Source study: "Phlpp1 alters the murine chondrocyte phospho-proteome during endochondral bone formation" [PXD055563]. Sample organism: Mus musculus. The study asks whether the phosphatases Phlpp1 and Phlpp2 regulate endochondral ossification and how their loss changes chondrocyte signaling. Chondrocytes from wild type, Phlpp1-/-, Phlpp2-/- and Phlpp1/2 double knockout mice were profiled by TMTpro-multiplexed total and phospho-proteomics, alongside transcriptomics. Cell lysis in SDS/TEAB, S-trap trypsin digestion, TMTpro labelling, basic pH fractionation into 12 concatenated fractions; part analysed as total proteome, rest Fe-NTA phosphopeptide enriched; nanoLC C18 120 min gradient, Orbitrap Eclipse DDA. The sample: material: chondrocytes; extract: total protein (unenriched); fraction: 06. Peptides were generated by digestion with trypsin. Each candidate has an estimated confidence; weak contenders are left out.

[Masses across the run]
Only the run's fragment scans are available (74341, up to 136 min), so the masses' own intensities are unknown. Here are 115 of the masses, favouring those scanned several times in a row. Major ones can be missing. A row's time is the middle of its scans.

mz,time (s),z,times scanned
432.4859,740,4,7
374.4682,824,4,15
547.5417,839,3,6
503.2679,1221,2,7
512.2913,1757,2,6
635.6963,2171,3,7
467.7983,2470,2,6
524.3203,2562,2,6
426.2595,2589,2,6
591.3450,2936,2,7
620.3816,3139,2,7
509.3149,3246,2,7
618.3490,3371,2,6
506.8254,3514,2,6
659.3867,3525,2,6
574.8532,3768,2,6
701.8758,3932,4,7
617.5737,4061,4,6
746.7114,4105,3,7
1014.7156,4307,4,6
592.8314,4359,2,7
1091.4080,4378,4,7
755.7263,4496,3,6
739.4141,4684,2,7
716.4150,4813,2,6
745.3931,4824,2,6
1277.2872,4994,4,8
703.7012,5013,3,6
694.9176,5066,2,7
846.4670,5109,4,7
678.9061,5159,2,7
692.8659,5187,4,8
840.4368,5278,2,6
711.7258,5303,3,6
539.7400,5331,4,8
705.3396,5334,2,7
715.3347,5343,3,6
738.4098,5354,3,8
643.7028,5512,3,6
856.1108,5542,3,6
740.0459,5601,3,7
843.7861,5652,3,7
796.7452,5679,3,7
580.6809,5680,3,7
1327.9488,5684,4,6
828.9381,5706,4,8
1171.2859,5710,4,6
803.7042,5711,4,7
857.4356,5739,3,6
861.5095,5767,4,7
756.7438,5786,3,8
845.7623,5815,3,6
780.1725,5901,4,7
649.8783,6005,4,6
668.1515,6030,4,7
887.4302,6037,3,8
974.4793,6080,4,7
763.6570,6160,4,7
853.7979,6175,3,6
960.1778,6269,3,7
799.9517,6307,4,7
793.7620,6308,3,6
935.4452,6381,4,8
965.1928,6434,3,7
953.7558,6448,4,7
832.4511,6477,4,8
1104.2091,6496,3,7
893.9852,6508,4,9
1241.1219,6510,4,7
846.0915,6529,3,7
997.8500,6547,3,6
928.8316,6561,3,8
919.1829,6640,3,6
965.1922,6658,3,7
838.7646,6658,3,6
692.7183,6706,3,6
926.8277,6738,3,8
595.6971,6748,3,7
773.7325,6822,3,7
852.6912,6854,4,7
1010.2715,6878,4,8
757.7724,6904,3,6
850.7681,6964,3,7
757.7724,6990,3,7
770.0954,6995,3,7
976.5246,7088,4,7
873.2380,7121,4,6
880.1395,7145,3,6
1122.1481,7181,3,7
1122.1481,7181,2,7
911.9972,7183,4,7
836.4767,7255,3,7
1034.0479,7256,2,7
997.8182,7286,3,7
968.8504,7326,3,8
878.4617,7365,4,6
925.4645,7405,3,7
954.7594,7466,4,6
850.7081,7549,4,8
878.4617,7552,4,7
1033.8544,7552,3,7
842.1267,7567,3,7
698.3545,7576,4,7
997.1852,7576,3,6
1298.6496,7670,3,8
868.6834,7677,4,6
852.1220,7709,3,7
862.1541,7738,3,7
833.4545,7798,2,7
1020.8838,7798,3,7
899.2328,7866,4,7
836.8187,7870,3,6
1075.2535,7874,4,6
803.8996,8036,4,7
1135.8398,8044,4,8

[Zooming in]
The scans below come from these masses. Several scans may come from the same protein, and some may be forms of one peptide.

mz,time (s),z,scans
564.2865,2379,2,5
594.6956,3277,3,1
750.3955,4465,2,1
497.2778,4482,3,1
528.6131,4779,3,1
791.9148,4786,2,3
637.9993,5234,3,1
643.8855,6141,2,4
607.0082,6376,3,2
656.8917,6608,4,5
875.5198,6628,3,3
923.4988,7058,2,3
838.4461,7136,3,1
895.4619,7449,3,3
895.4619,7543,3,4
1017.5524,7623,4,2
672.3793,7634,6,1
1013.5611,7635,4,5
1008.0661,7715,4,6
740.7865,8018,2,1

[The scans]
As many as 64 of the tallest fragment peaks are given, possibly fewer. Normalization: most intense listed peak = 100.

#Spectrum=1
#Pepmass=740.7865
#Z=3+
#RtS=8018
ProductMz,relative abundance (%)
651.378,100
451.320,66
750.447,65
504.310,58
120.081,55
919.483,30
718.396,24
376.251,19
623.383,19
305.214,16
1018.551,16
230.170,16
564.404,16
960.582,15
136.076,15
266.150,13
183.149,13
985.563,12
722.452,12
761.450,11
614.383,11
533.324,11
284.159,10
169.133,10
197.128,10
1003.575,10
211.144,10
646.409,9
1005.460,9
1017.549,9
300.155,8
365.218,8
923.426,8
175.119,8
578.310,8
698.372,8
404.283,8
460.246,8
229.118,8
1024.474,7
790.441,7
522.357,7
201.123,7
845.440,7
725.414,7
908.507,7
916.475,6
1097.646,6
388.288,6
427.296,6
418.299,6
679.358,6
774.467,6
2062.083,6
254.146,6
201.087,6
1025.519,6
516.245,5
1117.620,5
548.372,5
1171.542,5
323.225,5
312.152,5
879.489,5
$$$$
Candidate: [+304.2071]-EVIQQTLAAIVDAIK[+304.2071] (0.85)
From: Ankyrin repeat domain-containing protein 11 (Ankrd11, E9Q4F7)
Assigned peaks: 451.320 -> y1, 305.214 -> intact tag, 564.404 -> y2, 985.563 -> b6-H2O, 533.324 -> b2, 1003.575 -> b6, 646.409 -> b3, 774.467 -> b4

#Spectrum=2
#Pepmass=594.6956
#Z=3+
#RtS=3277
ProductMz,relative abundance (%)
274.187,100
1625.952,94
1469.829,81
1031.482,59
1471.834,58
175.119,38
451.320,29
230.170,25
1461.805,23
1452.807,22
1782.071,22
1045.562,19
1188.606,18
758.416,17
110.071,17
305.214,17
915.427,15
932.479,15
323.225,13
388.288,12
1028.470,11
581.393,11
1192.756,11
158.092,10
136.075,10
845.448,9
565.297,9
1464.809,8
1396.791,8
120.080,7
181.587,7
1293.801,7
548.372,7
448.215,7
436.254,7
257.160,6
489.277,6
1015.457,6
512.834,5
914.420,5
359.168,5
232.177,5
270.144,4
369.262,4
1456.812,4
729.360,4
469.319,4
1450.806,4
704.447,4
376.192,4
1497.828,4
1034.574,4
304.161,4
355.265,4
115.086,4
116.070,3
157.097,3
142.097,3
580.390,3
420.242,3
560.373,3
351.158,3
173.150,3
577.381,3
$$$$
Candidate: [+304.2071]-K[+304.2071]LSSPATLNSR (0.99)
From: Trypsin (P00761, Sus scrofa), a common contaminant
Assigned peaks: 175.119 -> y1, 1782.071 -> p, 1045.562 -> y10, 758.416 -> y7, 305.214 -> intact tag, 932.479 -> y9, 1192.756 -> b6, 158.092 -> y1-NH3, 845.448 -> y8, 1293.801 -> b7, 489.277 -> y4, 512.834 -> b4++, 359.168 -> y3-NH3, 369.262 -> b1++, 469.319 -> b3++, 376.192 -> y3

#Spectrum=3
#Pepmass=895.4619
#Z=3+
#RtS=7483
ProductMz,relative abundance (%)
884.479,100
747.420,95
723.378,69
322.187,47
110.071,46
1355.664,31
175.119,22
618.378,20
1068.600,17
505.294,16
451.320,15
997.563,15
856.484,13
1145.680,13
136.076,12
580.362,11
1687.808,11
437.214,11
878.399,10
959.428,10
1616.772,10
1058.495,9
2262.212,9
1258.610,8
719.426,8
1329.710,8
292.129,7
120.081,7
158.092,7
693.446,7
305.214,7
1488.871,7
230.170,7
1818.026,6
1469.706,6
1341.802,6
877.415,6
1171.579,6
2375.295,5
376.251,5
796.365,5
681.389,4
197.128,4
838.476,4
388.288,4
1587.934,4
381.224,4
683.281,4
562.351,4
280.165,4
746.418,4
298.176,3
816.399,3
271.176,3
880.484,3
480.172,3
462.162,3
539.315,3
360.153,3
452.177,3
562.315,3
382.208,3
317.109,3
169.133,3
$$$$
Candidate: [+304.2071]-AELEHIAFNPSLVYLMDDFR (0.99)
From: Collagen alpha-3(VI) chain (Col6a3, E9PWQ3)
Assigned peaks: 884.479 -> b5, 747.420 -> b4, 322.187 -> y2, 110.071 -> imm H, 1355.664 -> y11, 175.119 -> y1, 618.378 -> b3, 1068.600 -> b7, 505.294 -> b2, 997.563 -> b6, 856.484 -> a5, 136.076 -> imm Y, 1687.808 -> y14, 437.214 -> y3, 959.428 -> y7, 1616.772 -> y13, 1058.495 -> y8, 1258.610 -> y10, 719.426 -> a4, 1329.710 -> b9, 120.081 -> imm F, 158.092 -> y1-NH3, 305.214 -> intact tag, 1469.706 -> y12, 1171.579 -> y9, 376.251 -> b1, 796.365 -> y6, 683.281 -> y5, 280.165 -> internal-PSL-H2O, 298.176 -> internal-PSL

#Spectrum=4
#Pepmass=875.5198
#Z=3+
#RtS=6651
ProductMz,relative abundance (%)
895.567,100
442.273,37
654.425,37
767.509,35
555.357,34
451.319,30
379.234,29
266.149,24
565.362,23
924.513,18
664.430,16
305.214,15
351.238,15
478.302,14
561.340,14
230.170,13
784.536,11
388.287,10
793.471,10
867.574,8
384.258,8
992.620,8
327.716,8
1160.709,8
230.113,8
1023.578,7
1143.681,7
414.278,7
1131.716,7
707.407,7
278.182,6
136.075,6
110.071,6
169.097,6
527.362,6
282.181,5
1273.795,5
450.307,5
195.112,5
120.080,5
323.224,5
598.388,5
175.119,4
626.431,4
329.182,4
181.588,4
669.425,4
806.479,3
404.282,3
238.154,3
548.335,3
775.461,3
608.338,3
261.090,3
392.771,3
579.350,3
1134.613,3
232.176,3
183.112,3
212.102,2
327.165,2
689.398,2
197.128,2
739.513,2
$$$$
Candidate: [+304.2071]-HIVLQPPAIVTQVMEVNK[+304.2071] (0.99)
From: Collagen alpha-3(VI) chain (Col6a3, E9PWQ3)
Assigned peaks: 895.567 -> b5, 442.273 -> b1, 654.425 -> b3, 767.509 -> b4, 555.357 -> b2, 451.319 -> y1, 379.234 -> internal-PPAI, 266.149 -> internal-PPA, 565.362 -> y2, 924.513 -> y5, 664.430 -> y3, 305.214 -> intact tag, 478.302 -> internal-PPAIV, 793.471 -> y4, 867.574 -> a5, 384.258 -> b4++, 992.620 -> b6, 327.716 -> b3++, 1160.709 -> b8, 230.113 -> internal-TQ, 1023.578 -> y6, 1143.681 -> b8-NH3, 414.278 -> a1, 278.182 -> b2++, 110.071 -> imm H, 169.097 -> internal-PA, 527.362 -> a2, 282.181 -> internal-PAI, 1273.795 -> b9, 195.112 -> internal-PP, 626.431 -> a3, 329.182 -> internal-VTQ, 548.335 -> y2-NH3, 775.461 -> y4-H2O, 261.090 -> internal-ME, 579.350 -> internal-PPAIVT, 1134.613 -> y7-NH3, 212.102 -> internal-TQ-H2O, 739.513 -> a4

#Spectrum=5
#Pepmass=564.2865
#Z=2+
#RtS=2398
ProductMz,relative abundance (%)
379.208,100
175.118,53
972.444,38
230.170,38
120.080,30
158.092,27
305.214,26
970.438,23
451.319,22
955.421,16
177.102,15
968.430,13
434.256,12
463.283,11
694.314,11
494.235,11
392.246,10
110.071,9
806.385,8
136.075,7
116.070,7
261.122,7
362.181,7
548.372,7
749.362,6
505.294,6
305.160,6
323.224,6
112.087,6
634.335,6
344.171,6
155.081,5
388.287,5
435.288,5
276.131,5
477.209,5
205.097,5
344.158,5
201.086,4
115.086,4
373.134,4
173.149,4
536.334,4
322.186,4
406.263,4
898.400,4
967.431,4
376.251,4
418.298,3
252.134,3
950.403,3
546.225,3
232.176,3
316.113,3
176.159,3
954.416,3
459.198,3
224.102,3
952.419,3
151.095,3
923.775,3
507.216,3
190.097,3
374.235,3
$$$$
Candidate: [+304.2071]-EAEDGFR (0.99)
From: Protein kinase C and casein kinase substrate in neurons protein 2 (Pacsin2, Q9WVE8) (or a close relative)
Assigned peaks: 379.208 -> y3, 175.118 -> y1, 120.080 -> imm F, 158.092 -> y1-NH3, 305.214 -> intact tag, 177.102 -> internal-GF-CO, 434.256 -> b1, 694.314 -> y6, 494.235 -> y4, 806.385 -> b5, 362.181 -> y3-NH3, 749.362 -> b4, 505.294 -> b2, 305.160 -> y2-NH3, 112.087 -> imm R-NH3, 634.335 -> b3, 477.209 -> y4-NH3, 205.097 -> internal-GF, 201.086 -> internal-AE, 373.134 -> internal-AEDG, 322.186 -> y2, 406.263 -> a1, 316.113 -> internal-AED

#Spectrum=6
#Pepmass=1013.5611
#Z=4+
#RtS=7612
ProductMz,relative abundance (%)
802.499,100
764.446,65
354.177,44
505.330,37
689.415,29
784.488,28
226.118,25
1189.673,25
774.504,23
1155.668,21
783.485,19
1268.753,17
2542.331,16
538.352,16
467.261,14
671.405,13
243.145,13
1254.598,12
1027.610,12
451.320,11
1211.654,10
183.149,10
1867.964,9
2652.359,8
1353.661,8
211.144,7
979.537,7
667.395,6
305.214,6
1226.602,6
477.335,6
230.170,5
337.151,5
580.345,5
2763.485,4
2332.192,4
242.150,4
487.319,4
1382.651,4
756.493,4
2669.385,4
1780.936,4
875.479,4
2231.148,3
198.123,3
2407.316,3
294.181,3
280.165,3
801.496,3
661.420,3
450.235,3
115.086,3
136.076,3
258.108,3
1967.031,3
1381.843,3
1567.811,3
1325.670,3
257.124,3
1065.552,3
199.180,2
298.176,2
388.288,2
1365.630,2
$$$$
Candidate: [+304.2071]-SLPSLPQQLIQPLTTYVSGGVQEVPLSQPESK[+304.2071] with a sodium ion in place of a proton (+21.982 Da); the site is not settled (0.90)
From: Collagen alpha-3(VI) chain (Col6a3, E9PWQ3)
Assigned peaks: 802.499 -> b5, 764.446 -> y4, 354.177 -> internal-PQQ, 505.330 -> b2, 689.415 -> b4, 784.488 -> b5-H2O, 226.118 -> internal-PQ, 1189.673 -> y8, 774.504 -> a5, 1155.668 -> b8, 1268.753 -> b9, 2542.331 -> y21, 538.352 -> y2, 467.261 -> internal-LPQQ, 671.405 -> b4-H2O, 1027.610 -> b7, 451.320 -> y1, 183.149 -> internal-LP-CO, 1867.964 -> y15, 2652.359 -> y22-H2O, 211.144 -> internal-LP, 979.537 -> y6, 667.395 -> y3, 305.214 -> intact tag, 477.335 -> a2, 580.345 -> internal-PQQLI, 2763.485 -> b23, 2332.192 -> y19, 242.150 -> internal-QL, 487.319 -> b2-H2O, 1780.936 -> y14, 875.479 -> y5-NH3, 2231.148 -> y18, 198.123 -> internal-PQ-CO, 280.165 -> internal-LPS-H2O, 661.420 -> a4, 136.076 -> imm Y, 1967.031 -> y16, 1381.843 -> b10, 1567.811 -> y11, 257.124 -> internal-QQ, 1065.552 -> y17++, 298.176 -> internal-LPS

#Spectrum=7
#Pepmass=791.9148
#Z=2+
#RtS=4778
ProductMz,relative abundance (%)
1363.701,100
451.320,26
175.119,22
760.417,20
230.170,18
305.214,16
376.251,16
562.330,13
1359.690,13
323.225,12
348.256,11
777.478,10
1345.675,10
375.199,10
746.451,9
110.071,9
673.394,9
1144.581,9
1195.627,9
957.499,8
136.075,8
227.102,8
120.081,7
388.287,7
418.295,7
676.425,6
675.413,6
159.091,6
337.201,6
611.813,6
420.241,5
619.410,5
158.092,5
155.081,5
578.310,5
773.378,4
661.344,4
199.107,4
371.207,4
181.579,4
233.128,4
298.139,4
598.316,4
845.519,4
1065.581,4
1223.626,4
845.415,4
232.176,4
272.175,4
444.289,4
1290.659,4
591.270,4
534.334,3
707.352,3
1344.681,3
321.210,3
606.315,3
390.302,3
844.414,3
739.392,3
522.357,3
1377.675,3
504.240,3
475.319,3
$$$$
Candidate: [+304.2071]-AWIAVM[+15.9949]SEAER (0.99)
From: Protein kinase C and casein kinase substrate in neurons protein 2 (Pacsin2, Q9WVE8)
Assigned peaks: 175.119 -> y1, 305.214 -> intact tag, 376.251 -> b1, 562.330 -> b2, 348.256 -> a1, 375.199 -> y3, 746.451 -> b4, 957.499 -> y9-CH4SO, 675.413 -> b3, 159.091 -> imm W, 158.092 -> y1-NH3, 773.378 -> y7-CH4SO, 371.207 -> internal-WIA, 845.519 -> b5, 591.270 -> y5, 534.334 -> a2, 844.414 -> y8-CH4SO, 504.240 -> y4

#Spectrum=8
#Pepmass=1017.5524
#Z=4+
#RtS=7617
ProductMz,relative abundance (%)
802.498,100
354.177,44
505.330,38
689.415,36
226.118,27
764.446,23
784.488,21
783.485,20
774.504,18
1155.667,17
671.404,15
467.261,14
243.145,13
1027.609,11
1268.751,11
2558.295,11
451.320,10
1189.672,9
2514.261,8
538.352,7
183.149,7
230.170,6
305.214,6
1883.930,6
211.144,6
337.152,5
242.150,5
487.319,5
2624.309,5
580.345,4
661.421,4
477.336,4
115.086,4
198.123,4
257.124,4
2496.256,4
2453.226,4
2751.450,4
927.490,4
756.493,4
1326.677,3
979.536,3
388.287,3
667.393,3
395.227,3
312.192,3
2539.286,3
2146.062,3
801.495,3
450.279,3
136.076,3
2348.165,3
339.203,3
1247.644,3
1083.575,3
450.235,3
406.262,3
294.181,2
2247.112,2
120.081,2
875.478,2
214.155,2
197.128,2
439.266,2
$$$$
Compared with scan 6, the neutral mass is about 15.97 Da heavier. Shared peaks include scan 6's b8, b9, y1, y2, y3, y4, y6 and y8. Moved by the same mass: that scan's y15 to 1883.930, y18 to 2247.112, y19 to 2348.165, y21 to 2558.295.
Candidate: [+304.2071]-SLPSLPQQLIQPLTTYVSGGVQEVPLSQPESK[+304.2071] + a calcium ion in place of two protons (+37.947 Da) (site open) (0.90)
From: Collagen alpha-3(VI) chain (Col6a3, E9PWQ3)
Assigned peaks: 802.498 -> b5, 354.177 -> internal-PQQ, 505.330 -> b2, 689.415 -> b4, 226.118 -> internal-PQ, 764.446 -> y4, 784.488 -> b5-H2O, 774.504 -> a5, 1155.667 -> b8, 671.404 -> b4-H2O, 467.261 -> internal-LPQQ, 1027.609 -> b7, 1268.751 -> b9, 2558.295 -> y21, 451.320 -> y1, 1189.672 -> y8, 538.352 -> y2, 183.149 -> internal-LP-CO, 305.214 -> intact tag, 1883.930 -> y15, 211.144 -> internal-LP, 242.150 -> internal-QL, 487.319 -> b2-H2O, 580.345 -> internal-PQQLI, 661.421 -> a4, 477.336 -> a2, 198.123 -> internal-PQ-CO, 257.124 -> internal-QQ, 979.536 -> y6, 667.393 -> y3, 395.227 -> internal-PSLP, 312.192 -> internal-PLT, 2146.062 -> y17, 136.076 -> imm Y, 2348.165 -> y19, 339.203 -> internal-LPQ, 294.181 -> internal-PLT-H2O, 2247.112 -> y18, 875.478 -> y5-NH3, 214.155 -> internal-QL-CO, 197.128 -> internal-VP

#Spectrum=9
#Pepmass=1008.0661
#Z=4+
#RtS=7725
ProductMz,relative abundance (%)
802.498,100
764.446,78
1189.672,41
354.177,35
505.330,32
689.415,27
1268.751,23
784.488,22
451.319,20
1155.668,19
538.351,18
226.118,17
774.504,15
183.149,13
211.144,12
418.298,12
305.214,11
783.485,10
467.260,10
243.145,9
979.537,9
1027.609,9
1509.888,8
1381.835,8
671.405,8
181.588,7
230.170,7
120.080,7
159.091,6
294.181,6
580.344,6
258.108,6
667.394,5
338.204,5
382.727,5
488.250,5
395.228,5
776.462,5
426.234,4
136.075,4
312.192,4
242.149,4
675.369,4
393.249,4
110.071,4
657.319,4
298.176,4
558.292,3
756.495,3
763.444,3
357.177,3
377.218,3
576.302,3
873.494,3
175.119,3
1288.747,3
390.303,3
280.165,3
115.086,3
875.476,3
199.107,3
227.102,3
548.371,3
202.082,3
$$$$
Compared with scan 6, this peptide measures about 21.98 Da lighter. The peaks in common include that scan's b9, b10, y1, y2, y3, y4, y6 and y8.
Candidate: [+304.2071]-SLPSLPQQLIQPLTTYVSGGVQEVPLSQPESK[+304.2071] (0.90)
From: Collagen alpha-3(VI) chain (Col6a3, E9PWQ3)
Assigned peaks: 802.498 -> b5, 764.446 -> y4, 1189.672 -> y8, 354.177 -> internal-PQQ, 505.330 -> b2, 689.415 -> b4, 1268.751 -> b9, 784.488 -> b5-H2O, 451.319 -> y1, 1155.668 -> b8, 538.351 -> y2, 226.118 -> internal-PQ, 774.504 -> a5, 183.149 -> internal-LP-CO, 211.144 -> internal-LP, 305.214 -> intact tag, 467.260 -> internal-LPQQ, 979.537 -> y6, 1027.609 -> b7, 1509.888 -> b11, 1381.835 -> b10, 671.405 -> b4-H2O, 294.181 -> internal-PLT-H2O, 580.344 -> internal-PQQLI, 258.108 -> internal-QE, 667.394 -> y3, 382.727 -> y4++, 395.228 -> internal-PSLP, 426.234 -> internal-SLPQ, 136.075 -> imm Y, 312.192 -> internal-PLT, 242.149 -> internal-QL, 675.369 -> internal-PLTTYV, 298.176 -> internal-LPS, 357.177 -> internal-VQE, 576.302 -> internal-PLTTY, 1288.747 -> y9, 280.165 -> internal-LPS-H2O, 875.476 -> y5-NH3, 199.107 -> internal-PE-CO, 227.102 -> internal-PE, 202.082 -> internal-SGG

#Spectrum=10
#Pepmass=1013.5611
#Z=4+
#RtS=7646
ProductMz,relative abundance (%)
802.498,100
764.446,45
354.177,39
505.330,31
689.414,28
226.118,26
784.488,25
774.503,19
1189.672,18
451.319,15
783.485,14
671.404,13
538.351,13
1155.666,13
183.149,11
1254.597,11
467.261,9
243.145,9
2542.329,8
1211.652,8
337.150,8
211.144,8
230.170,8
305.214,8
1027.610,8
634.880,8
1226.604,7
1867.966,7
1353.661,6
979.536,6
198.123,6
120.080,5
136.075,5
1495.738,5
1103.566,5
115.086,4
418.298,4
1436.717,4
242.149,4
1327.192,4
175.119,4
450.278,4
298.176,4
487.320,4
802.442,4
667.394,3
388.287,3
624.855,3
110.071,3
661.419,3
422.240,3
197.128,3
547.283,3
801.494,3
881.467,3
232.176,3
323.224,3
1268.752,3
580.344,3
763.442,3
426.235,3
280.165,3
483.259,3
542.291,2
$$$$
Candidate: [+304.2071]-SLPSLPQQLIQPLTTYVSGGVQEVPLSQPESK[+304.2071] with a sodium ion in place of a proton (+21.982 Da); the site is not settled (0.40)
From: Collagen alpha-3(VI) chain (Col6a3, E9PWQ3), if the peptide is right
Assigned peaks: 802.498 -> b5, 764.446 -> y4, 354.177 -> internal-PQQ, 505.330 -> b2, 689.414 -> b4, 226.118 -> internal-PQ, 784.488 -> b5-H2O, 774.503 -> a5, 1189.672 -> y8, 451.319 -> y1, 671.404 -> b4-H2O, 538.351 -> y2, 1155.666 -> b8, 183.149 -> internal-LP-CO, 467.261 -> internal-LPQQ, 2542.329 -> y21, 211.144 -> internal-LP, 305.214 -> intact tag, 1027.610 -> b7, 1867.966 -> y15, 979.536 -> y6, 198.123 -> internal-PQ-CO, 136.075 -> imm Y, 242.149 -> internal-QL, 1327.192 -> y22-NH3++, 298.176 -> internal-LPS, 487.320 -> b2-H2O, 667.394 -> y3, 661.419 -> a4, 197.128 -> internal-VP, 1268.752 -> b9, 580.344 -> internal-PQQLI, 426.235 -> internal-SLPQ, 280.165 -> internal-LPS-H2O

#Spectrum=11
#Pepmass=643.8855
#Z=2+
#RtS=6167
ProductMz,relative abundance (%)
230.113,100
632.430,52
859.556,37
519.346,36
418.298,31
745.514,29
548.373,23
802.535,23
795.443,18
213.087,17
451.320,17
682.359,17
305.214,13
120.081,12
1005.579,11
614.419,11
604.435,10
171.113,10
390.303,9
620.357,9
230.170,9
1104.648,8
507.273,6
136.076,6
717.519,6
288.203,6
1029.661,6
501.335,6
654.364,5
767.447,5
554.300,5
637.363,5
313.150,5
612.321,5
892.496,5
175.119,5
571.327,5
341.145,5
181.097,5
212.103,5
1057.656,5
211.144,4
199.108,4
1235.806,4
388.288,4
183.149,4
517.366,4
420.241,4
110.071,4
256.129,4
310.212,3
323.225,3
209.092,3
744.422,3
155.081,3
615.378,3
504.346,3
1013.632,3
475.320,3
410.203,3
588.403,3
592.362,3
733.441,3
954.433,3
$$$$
Candidate: [+304.2071]-LTLLGGPTPN (0.99)
From: Collagen alpha-3(VI) chain (Col6a3, E9PWQ3)
Assigned peaks: 230.113 -> y2, 632.430 -> b3, 859.556 -> b6, 519.346 -> b2, 418.298 -> b1, 745.514 -> b4, 802.535 -> b5, 213.087 -> y2-NH3, 305.214 -> intact tag, 614.419 -> b3-H2O, 604.435 -> a3, 171.113 -> internal-LG, 390.303 -> a1, 717.519 -> a4, 1029.661 -> a8, 501.335 -> b2-H2O, 313.150 -> y3-H2O, 181.097 -> internal-PT-H2O, 212.103 -> y2-H2O, 1057.656 -> b8, 199.108 -> internal-PT, 256.129 -> internal-GPT, 155.081 -> internal-GP, 410.203 -> y4-H2O

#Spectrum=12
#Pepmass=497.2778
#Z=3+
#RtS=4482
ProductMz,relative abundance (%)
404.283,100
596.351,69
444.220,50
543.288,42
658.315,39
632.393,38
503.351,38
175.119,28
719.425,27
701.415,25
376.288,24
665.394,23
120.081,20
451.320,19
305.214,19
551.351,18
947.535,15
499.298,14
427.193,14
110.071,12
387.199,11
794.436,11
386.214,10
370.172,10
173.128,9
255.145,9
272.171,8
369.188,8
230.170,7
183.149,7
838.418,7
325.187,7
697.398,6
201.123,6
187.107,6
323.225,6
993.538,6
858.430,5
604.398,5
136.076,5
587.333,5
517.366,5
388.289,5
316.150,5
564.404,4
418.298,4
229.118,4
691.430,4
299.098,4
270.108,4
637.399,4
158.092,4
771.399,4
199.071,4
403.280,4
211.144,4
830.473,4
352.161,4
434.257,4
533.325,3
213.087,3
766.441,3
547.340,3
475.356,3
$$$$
Candidate: [+304.2071]-VVESLDVGPDR (0.99)
From: Collagen alpha-3(VI) chain (Col6a3, E9PWQ3)
Assigned peaks: 404.283 -> b1, 444.220 -> y4, 543.288 -> y5, 658.315 -> y6, 632.393 -> b3, 503.351 -> b2, 175.119 -> y1, 719.425 -> b4, 701.415 -> b4-H2O, 376.288 -> a1, 305.214 -> intact tag, 947.535 -> b6, 427.193 -> y4-NH3, 387.199 -> y3, 370.172 -> y3-NH3, 173.128 -> internal-SL-CO, 369.188 -> y3-H2O, 201.123 -> internal-SL, 858.430 -> y8, 604.398 -> a3, 316.150 -> internal-VES, 229.118 -> internal-VE, 691.430 -> a4, 270.108 -> internal-GPD, 158.092 -> y1-NH3, 771.399 -> y7, 213.087 -> internal-PD, 475.356 -> a2

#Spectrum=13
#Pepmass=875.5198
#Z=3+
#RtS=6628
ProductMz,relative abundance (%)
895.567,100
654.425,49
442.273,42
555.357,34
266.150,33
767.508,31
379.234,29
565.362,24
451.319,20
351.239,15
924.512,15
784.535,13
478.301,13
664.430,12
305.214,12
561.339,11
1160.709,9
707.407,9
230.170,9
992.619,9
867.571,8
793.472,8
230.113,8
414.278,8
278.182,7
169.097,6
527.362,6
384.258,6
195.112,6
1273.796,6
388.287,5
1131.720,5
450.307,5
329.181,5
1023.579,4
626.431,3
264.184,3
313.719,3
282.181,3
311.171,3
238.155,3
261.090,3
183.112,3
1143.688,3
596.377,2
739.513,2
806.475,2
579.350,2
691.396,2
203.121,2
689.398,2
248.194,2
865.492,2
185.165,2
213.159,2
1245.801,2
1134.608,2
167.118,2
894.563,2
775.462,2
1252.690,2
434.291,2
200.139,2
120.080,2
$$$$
Same precursor as scan 4 and at about the same time. Recurring here: scan 4's b8, b9, y1, y2, y3, y4, y5 and y6.
Candidate: [+304.2071]-HIVLQPPAIVTQVMEVNK[+304.2071] (0.99)
From: Collagen alpha-3(VI) chain (Col6a3, E9PWQ3)
Assigned peaks: 895.567 -> b5, 654.425 -> b3, 442.273 -> b1, 555.357 -> b2, 266.150 -> internal-PPA, 767.508 -> b4, 379.234 -> internal-PPAI, 565.362 -> y2, 451.319 -> y1, 924.512 -> y5, 478.301 -> internal-PPAIV, 664.430 -> y3, 305.214 -> intact tag, 1160.709 -> b8, 992.619 -> b6, 867.571 -> a5, 793.472 -> y4, 230.113 -> internal-TQ, 414.278 -> a1, 278.182 -> b2++, 169.097 -> internal-PA, 527.362 -> a2, 384.258 -> b4++, 195.112 -> internal-PP, 1273.796 -> b9, 329.181 -> internal-VTQ, 1023.579 -> y6, 626.431 -> a3, 282.181 -> internal-PAI, 311.171 -> internal-VTQ-H2O, 261.090 -> internal-ME, 1143.688 -> b8-NH3, 739.513 -> a4, 579.350 -> internal-PPAIVT, 865.492 -> y13++, 185.165 -> internal-IV-CO, 213.159 -> internal-IV, 1245.801 -> a9, 1134.608 -> y7-NH3, 167.118 -> internal-PP-CO, 775.462 -> y4-H2O, 1252.690 -> y8, 434.291 -> y1-NH3

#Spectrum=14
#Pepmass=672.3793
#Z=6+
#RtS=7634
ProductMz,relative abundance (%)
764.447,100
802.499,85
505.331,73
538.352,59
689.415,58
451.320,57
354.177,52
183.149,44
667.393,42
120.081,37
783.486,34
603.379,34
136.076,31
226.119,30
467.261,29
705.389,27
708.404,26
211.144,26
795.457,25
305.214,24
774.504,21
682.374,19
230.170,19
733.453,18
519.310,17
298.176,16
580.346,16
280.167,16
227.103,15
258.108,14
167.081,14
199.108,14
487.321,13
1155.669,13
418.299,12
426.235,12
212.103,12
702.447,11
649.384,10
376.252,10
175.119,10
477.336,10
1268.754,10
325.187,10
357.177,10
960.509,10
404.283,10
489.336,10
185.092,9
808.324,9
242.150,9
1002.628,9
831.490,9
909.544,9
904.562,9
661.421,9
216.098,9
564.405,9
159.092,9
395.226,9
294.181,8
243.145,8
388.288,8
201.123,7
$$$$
Same neutral mass as scan 9, at another charge, but 2 min earlier. The peaks in common include that scan's b4, b5, b8, b9, y1, y2, y3 and y4.
Candidate: [+304.2071]-SLPSLPQQLIQPLTTYVSGGVQEVPLSQPESK[+304.2071] (0.90)
From: Collagen alpha-3(VI) chain (Col6a3, E9PWQ3)
Assigned peaks: 764.447 -> y4, 802.499 -> b5, 505.331 -> b2, 538.352 -> y2, 689.415 -> b4, 451.320 -> y1, 354.177 -> internal-PQQ, 667.393 -> y3, 136.076 -> imm Y, 467.261 -> internal-LPQQ, 708.404 -> internal-PQQLIQ, 305.214 -> intact tag, 774.504 -> a5, 298.176 -> internal-LPS, 580.346 -> internal-PQQLI, 280.167 -> internal-LPS-H2O, 487.321 -> b2-H2O, 1155.669 -> b8, 426.235 -> internal-SLPQ, 649.384 -> y3-H2O, 477.336 -> a2, 1268.754 -> b9, 357.177 -> internal-VQE, 661.421 -> a4, 395.226 -> internal-PSLP

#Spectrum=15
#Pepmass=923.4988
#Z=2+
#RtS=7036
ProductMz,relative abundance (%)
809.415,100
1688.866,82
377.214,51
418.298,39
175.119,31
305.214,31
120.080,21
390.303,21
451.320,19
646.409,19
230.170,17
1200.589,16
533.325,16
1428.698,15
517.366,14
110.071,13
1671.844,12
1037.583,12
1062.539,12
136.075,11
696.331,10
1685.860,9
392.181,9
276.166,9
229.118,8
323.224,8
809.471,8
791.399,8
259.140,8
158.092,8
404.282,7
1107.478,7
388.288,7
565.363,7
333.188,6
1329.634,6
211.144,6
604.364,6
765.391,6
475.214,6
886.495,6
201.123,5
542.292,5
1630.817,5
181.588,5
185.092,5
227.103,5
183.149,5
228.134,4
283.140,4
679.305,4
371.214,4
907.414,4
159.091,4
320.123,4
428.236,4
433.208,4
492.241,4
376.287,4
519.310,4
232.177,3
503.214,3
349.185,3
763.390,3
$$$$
Candidate: [+304.2071]-IVEYLDIGFDTTR (0.99)
From: Collagen alpha-3(VI) chain (Col6a3, E9PWQ3)
Assigned peaks: 809.415 -> y7, 377.214 -> y3, 418.298 -> b1, 175.119 -> y1, 305.214 -> intact tag, 120.080 -> imm F, 390.303 -> a1, 646.409 -> b3, 1200.589 -> y10, 1428.698 -> y12, 517.366 -> b2, 1037.583 -> b6, 136.075 -> imm Y, 696.331 -> y6, 392.181 -> internal-VEY, 276.166 -> y2, 229.118 -> internal-VE, 809.471 -> b4, 791.399 -> y7-H2O, 259.140 -> y2-NH3, 158.092 -> y1-NH3, 1329.634 -> y11, 475.214 -> y4-NH3, 201.123 -> internal-VE-CO, 679.305 -> y6-NH3, 907.414 -> y8-NH3, 320.123 -> internal-GFD, 433.208 -> internal-DIGF, 492.241 -> y4

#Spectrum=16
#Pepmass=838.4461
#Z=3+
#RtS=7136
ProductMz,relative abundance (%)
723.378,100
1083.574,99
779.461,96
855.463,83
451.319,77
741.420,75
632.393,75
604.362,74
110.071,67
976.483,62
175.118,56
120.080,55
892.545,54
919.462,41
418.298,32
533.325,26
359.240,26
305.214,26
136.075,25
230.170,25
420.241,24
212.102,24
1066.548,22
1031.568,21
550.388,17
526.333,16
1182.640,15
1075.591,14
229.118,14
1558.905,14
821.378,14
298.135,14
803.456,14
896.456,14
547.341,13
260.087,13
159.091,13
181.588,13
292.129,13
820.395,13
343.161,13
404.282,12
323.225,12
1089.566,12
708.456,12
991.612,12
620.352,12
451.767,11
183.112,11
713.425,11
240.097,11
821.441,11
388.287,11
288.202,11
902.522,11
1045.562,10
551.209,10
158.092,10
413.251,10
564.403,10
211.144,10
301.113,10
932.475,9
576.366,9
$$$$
Candidate: [+304.2071]-DIVFLVDGSSSLGPSN[+0.9840]FNAIR (0.80) / [+304.2071]-DIVFLVDGSSSLGPSNFN[+0.9840]AIR (0.15)
The fragments leave the site open.
From: Collagen alpha-3(VI) chain (Col6a3, E9PWQ3)
Assigned peaks (first sequence): 779.461 -> b4, 632.393 -> b3, 976.483 -> y9, 175.118 -> y1, 120.080 -> imm F, 892.545 -> b5, 919.462 -> y8, 533.325 -> b2, 359.240 -> y3, 305.214 -> intact tag, 420.241 -> b1, 260.087 -> internal-DGS, 1089.566 -> y10, 991.612 -> b6, 620.352 -> y5, 288.202 -> y2, 158.092 -> y1-NH3

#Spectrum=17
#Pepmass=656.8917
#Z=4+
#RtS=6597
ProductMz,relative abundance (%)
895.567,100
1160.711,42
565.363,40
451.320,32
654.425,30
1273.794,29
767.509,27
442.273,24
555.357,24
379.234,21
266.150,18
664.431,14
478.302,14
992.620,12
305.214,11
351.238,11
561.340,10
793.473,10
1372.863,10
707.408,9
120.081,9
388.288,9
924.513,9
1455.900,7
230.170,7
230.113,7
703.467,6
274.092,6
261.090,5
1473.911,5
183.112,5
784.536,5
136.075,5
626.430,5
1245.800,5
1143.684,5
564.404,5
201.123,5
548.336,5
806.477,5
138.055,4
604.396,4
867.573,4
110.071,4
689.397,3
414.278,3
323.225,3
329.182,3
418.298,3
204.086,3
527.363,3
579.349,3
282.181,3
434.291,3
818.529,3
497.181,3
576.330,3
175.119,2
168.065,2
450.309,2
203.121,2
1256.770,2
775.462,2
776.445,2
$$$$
Same neutral mass as scan 4, at another charge. Recurring here: that scan's b6, b8, b9, y1, y2, y3, y4 and y5.
Candidate: [+304.2071]-HIVLQPPAIVTQVMEVNK[+304.2071] (0.99)
From: Collagen alpha-3(VI) chain (Col6a3, E9PWQ3)
Assigned peaks: 895.567 -> b5, 1160.711 -> b8, 565.363 -> y2, 451.320 -> y1, 654.425 -> b3, 1273.794 -> b9, 767.509 -> b4, 442.273 -> b1, 555.357 -> b2, 379.234 -> internal-PPAI, 266.150 -> internal-PPA, 664.431 -> y3, 478.302 -> internal-PPAIV, 992.620 -> b6, 305.214 -> intact tag, 793.473 -> y4, 1372.863 -> b10, 924.513 -> y5, 1455.900 -> b11-H2O, 230.113 -> internal-TQ, 261.090 -> internal-ME, 1473.911 -> b11, 183.112 -> internal-VT-H2O, 626.430 -> a3, 1245.800 -> a9, 1143.684 -> b8-NH3, 201.123 -> internal-VT, 548.336 -> y2-NH3, 867.573 -> a5, 110.071 -> imm H, 414.278 -> a1, 329.182 -> internal-VTQ, 527.363 -> a2, 579.349 -> internal-PPAIVT, 282.181 -> internal-PAI, 434.291 -> y1-NH3, 1256.770 -> b9-NH3, 775.462 -> y4-H2O, 776.445 -> y4-NH3

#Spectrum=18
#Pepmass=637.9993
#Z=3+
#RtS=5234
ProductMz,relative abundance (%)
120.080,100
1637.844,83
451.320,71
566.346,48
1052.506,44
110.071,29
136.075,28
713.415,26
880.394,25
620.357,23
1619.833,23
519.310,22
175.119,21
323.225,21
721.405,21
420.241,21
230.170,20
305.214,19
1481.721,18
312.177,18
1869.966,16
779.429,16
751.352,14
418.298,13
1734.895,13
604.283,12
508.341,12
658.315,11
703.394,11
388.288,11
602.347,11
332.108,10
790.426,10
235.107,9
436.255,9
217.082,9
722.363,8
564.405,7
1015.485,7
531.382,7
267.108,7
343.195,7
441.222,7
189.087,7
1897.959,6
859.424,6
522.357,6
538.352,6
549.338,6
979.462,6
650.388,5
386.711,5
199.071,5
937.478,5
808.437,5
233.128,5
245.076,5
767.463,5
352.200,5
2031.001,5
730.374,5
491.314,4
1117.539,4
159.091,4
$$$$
Candidate: [+304.2071]-DVTTSEDFFDK[+304.2071] (0.99)
From: Vacuolar protein sorting-associated protein 33A (Vps33a, Q9D2N9)
Assigned peaks: 120.080 -> imm F, 451.320 -> y1, 566.346 -> y2, 1052.506 -> b7, 713.415 -> y3, 620.357 -> b3, 519.310 -> b2, 721.405 -> b4, 420.241 -> b1, 305.214 -> intact tag, 703.394 -> b4-H2O, 602.347 -> b3-H2O, 332.108 -> internal-SED, 790.426 -> b5-H2O, 217.082 -> internal-SE, 189.087 -> internal-TS, 199.071 -> internal-SE-H2O, 937.478 -> b6, 808.437 -> b5, 245.076 -> internal-ED, 491.314 -> a2

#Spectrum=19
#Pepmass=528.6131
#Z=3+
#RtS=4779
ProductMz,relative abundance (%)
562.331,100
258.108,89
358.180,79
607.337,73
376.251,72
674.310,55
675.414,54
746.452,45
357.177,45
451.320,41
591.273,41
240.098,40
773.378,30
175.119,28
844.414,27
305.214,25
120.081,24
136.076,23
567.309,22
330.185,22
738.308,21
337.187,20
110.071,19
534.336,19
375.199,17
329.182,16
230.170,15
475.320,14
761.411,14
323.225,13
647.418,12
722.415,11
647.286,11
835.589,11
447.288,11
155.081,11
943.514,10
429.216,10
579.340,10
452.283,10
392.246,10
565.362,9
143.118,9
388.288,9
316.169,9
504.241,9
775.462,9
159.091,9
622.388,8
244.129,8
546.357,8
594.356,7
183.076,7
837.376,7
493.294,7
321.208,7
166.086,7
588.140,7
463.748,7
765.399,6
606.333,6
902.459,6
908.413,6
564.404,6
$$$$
Candidate: [+304.2071]-AWIAVM[+15.9949]SEAER selected as M+1 (0.99)
From: Protein kinase C and casein kinase substrate in neurons protein 2 (Pacsin2, Q9WVE8)
Assigned peaks: 562.331 -> b2, 376.251 -> b1, 674.310 -> y6-CH4SO, 675.414 -> b3, 746.452 -> b4, 591.273 -> y5, 773.378 -> y7-CH4SO, 175.119 -> y1, 844.414 -> y8-CH4SO, 305.214 -> intact tag, 738.308 -> y6, 534.336 -> a2, 375.199 -> y3, 647.418 -> a3, 504.241 -> y4, 159.091 -> imm W, 837.376 -> y7, 908.413 -> y8

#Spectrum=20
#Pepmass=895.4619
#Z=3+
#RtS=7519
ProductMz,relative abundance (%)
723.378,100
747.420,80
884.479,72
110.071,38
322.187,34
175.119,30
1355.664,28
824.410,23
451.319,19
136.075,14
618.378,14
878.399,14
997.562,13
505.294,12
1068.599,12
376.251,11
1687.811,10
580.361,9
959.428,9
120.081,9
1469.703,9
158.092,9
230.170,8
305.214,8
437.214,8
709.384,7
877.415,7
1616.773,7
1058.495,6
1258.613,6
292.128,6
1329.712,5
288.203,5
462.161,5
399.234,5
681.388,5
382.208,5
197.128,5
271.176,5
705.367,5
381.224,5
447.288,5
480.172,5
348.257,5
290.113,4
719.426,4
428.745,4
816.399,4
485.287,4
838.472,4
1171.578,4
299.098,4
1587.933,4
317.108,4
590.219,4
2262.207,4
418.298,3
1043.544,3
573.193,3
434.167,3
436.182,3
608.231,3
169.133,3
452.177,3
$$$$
Same precursor as scan 3. The peaks in common include scan 3's y7, y8, y9, y10, y11, y12, y13 and y14.
Candidate: [+304.2071]-AELEHIAFNPSLVYLMDDFR (0.99)
From: Collagen alpha-3(VI) chain (Col6a3, E9PWQ3)
Assigned peaks: 747.420 -> b4, 884.479 -> b5, 110.071 -> imm H, 322.187 -> y2, 175.119 -> y1, 1355.664 -> y11, 136.075 -> imm Y, 618.378 -> b3, 997.562 -> b6, 505.294 -> b2, 1068.599 -> b7, 376.251 -> b1, 1687.811 -> y14, 959.428 -> y7, 120.081 -> imm F, 1469.703 -> y12, 158.092 -> y1-NH3, 305.214 -> intact tag, 437.214 -> y3, 1616.773 -> y13, 1058.495 -> y8, 1258.613 -> y10, 1329.712 -> b9, 705.367 -> b10-NH3++, 348.257 -> a1, 719.426 -> a4, 1171.578 -> y9

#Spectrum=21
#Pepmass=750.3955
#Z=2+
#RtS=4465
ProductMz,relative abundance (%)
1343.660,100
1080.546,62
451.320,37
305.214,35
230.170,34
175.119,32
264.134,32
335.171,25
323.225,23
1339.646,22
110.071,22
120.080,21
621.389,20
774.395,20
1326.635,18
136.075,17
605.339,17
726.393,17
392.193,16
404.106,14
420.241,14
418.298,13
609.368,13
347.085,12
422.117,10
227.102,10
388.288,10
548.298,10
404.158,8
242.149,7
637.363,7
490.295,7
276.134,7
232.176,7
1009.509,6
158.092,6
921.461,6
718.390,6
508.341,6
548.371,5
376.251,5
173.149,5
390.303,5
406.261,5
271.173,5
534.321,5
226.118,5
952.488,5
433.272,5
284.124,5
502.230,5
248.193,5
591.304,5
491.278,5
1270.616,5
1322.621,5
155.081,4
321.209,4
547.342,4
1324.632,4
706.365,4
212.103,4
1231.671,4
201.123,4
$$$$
Candidate: [+304.2071]-N[+0.9840]AGPEFQYIR (0.99)
From: Collagen alpha-3(VI) chain (Col6a3, E9PWQ3)
Assigned peaks: 1080.546 -> y9, 305.214 -> intact tag, 175.119 -> y1, 120.080 -> imm F, 774.395 -> b5, 136.075 -> imm Y, 726.393 -> y5, 420.241 -> b1, 548.298 -> b3, 1009.509 -> y8, 158.092 -> y1-NH3, 921.461 -> b6, 271.173 -> y2-NH3, 226.118 -> internal-AGP, 952.488 -> y7, 284.124 -> internal-GPE, 502.230 -> internal-PEFQ, 491.278 -> b2

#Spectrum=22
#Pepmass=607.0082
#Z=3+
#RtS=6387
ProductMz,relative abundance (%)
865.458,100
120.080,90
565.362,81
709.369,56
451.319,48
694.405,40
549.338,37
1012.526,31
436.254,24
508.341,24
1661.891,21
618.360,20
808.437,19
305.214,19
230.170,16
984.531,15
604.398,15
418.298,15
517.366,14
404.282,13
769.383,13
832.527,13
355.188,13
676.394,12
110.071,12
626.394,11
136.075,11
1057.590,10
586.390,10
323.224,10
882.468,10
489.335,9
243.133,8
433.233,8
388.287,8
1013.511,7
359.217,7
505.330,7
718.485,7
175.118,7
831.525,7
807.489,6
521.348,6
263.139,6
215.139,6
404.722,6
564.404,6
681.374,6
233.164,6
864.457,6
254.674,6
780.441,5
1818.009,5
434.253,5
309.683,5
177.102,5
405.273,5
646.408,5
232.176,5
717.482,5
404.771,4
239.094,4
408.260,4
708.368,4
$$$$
Candidate: [+304.2071]-MIC[+57.0215]VGFLEGGK[+304.2071] (0.99)
From: Trypsin (P00761, Sus scrofa) (or a close relative), a common contaminant
Assigned peaks: 865.458 -> b5, 120.080 -> imm F, 565.362 -> y3, 709.369 -> b3, 451.319 -> y1, 694.405 -> y4, 549.338 -> b2, 1012.526 -> b6, 436.254 -> b1, 508.341 -> y2, 808.437 -> b4, 305.214 -> intact tag, 984.531 -> a6, 676.394 -> y4-H2O, 243.133 -> internal-LE, 807.489 -> y5, 521.348 -> a2, 215.139 -> internal-LE-CO, 681.374 -> a3, 254.674 -> y2++, 780.441 -> a4, 408.260 -> a1

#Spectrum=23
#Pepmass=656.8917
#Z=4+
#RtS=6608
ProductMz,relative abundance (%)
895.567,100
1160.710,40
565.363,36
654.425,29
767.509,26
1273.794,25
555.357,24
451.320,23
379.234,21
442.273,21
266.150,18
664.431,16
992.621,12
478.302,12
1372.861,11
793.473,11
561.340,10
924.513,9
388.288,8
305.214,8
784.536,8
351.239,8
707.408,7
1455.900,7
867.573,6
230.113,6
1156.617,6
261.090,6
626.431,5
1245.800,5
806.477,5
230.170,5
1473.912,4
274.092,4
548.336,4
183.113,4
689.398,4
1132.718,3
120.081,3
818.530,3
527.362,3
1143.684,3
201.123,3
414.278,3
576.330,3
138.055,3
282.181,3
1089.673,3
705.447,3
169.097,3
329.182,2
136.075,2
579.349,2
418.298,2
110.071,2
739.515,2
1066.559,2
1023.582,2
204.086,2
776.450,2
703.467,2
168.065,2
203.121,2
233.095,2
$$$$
Same precursor as scan 17 and at about the same time. Recurring here: that scan's b9, b10, b11, y1, y2, y3, y4 and y5.
Candidate: [+304.2071]-HIVLQPPAIVTQVMEVNK[+304.2071] (0.99)
From: Collagen alpha-3(VI) chain (Col6a3, E9PWQ3)
Assigned peaks: 895.567 -> b5, 1160.710 -> b8, 565.363 -> y2, 654.425 -> b3, 767.509 -> b4, 1273.794 -> b9, 555.357 -> b2, 451.320 -> y1, 379.234 -> internal-PPAI, 442.273 -> b1, 266.150 -> internal-PPA, 664.431 -> y3, 992.621 -> b6, 478.302 -> internal-PPAIV, 1372.861 -> b10, 793.473 -> y4, 924.513 -> y5, 305.214 -> intact tag, 1455.900 -> b11-H2O, 867.573 -> a5, 230.113 -> internal-TQ, 261.090 -> internal-ME, 626.431 -> a3, 1245.800 -> a9, 1473.912 -> b11, 548.336 -> y2-NH3, 183.113 -> internal-VT-H2O, 1132.718 -> a8, 527.362 -> a2, 1143.684 -> b8-NH3, 201.123 -> internal-VT, 414.278 -> a1, 576.330 -> y7++, 282.181 -> internal-PAI, 1089.673 -> b7, 169.097 -> internal-PA, 329.182 -> internal-VTQ, 579.349 -> internal-PPAIVT, 110.071 -> imm H, 739.515 -> a4, 1023.582 -> y6, 776.450 -> y4-NH3, 233.095 -> internal-ME-CO

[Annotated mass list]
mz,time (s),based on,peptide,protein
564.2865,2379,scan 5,[+304.2071]-EAEDGFR,Pacsin2 (or a close relative)
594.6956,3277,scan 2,[+304.2071]-K[+304.2071]LSSPATLNSR,"Trypsin (P00761) of Sus scrofa, a contaminant"
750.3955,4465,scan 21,[+304.2071]-N[+0.9840]AGPEFQYIR,Col6a3
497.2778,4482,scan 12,[+304.2071]-VVESLDVGPDR,Col6a3
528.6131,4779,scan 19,[+304.2071]-AWIAVM[+15.9949]SEAER selected as M+1,Pacsin2
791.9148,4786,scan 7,[+304.2071]-AWIAVM[+15.9949]SEAER,Pacsin2
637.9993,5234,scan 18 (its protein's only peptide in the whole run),[+304.2071]-DVTTSEDFFDK[+304.2071],Vps33a (rests on one peptide)
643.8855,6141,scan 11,[+304.2071]-LTLLGGPTPN,Col6a3
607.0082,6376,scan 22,[+304.2071]-MIC[+57.0215]VGFLEGGK[+304.2071],"Trypsin (P00761) of Sus scrofa (or a close relative), a contaminant"
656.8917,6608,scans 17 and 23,[+304.2071]-HIVLQPPAIVTQVMEVNK[+304.2071],Col6a3
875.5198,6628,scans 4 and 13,[+304.2071]-HIVLQPPAIVTQVMEVNK[+304.2071],Col6a3
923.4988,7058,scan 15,[+304.2071]-IVEYLDIGFDTTR,Col6a3
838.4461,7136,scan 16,[+304.2071]-DIVFLVDGSSSLGPSN[+0.9840]FNAIR (site uncertain),Col6a3
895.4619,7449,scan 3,[+304.2071]-AELEHIAFNPSLVYLMDDFR,Col6a3
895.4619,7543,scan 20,[+304.2071]-AELEHIAFNPSLVYLMDDFR,Col6a3
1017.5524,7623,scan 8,[+304.2071]-SLPSLPQQLIQPLTTYVSGGVQEVPLSQPESK[+304.2071] with a calcium ion in place of two protons (+37.947 Da) (unlocalised),Col6a3
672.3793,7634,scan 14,[+304.2071]-SLPSLPQQLIQPLTTYVSGGVQEVPLSQPESK[+304.2071],Col6a3
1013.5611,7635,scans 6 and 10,"[+304.2071]-SLPSLPQQLIQPLTTYVSGGVQEVPLSQPESK[+304.2071] and a sodium ion in place of a proton (+21.982 Da), position not fixed by the fragments",Col6a3
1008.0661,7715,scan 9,[+304.2071]-SLPSLPQQLIQPLTTYVSGGVQEVPLSQPESK[+304.2071],Col6a3
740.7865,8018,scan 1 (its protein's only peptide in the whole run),[+304.2071]-EVIQQTLAAIVDAIK[+304.2071],Ankrd11 (rests on one peptide)

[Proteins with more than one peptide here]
- Scans 2 and 22: 2 peptides of Trypsin (P00761, Sus scrofa), a common contaminant. These scans cover residues 97-107 and 168-178 of its 231 residues. 1 of the peptides could also come from a close relative.
- Scans 3, 4, 6, 8, 9, 11, 12, 13, 14, 15, 16, 17, 20, 21 and 23: 8 peptides of Collagen alpha-3(VI) chain (Col6a3, E9PWQ3). These scans cover residues 425-442, 444-464, 783-834, 1051-1061, 1095-1104, 1240-1249 and 1255-1267 of its 3284 residues. Scan 10 may belong here too.
- Scans 5, 7 and 19: 2 peptides of Protein kinase C and casein kinase substrate in neurons protein 2 (Pacsin2, Q9WVE8). These scans cover residues 82-92 and 133-139 of its 486 residues. 1 of the peptides could also come from a close relative.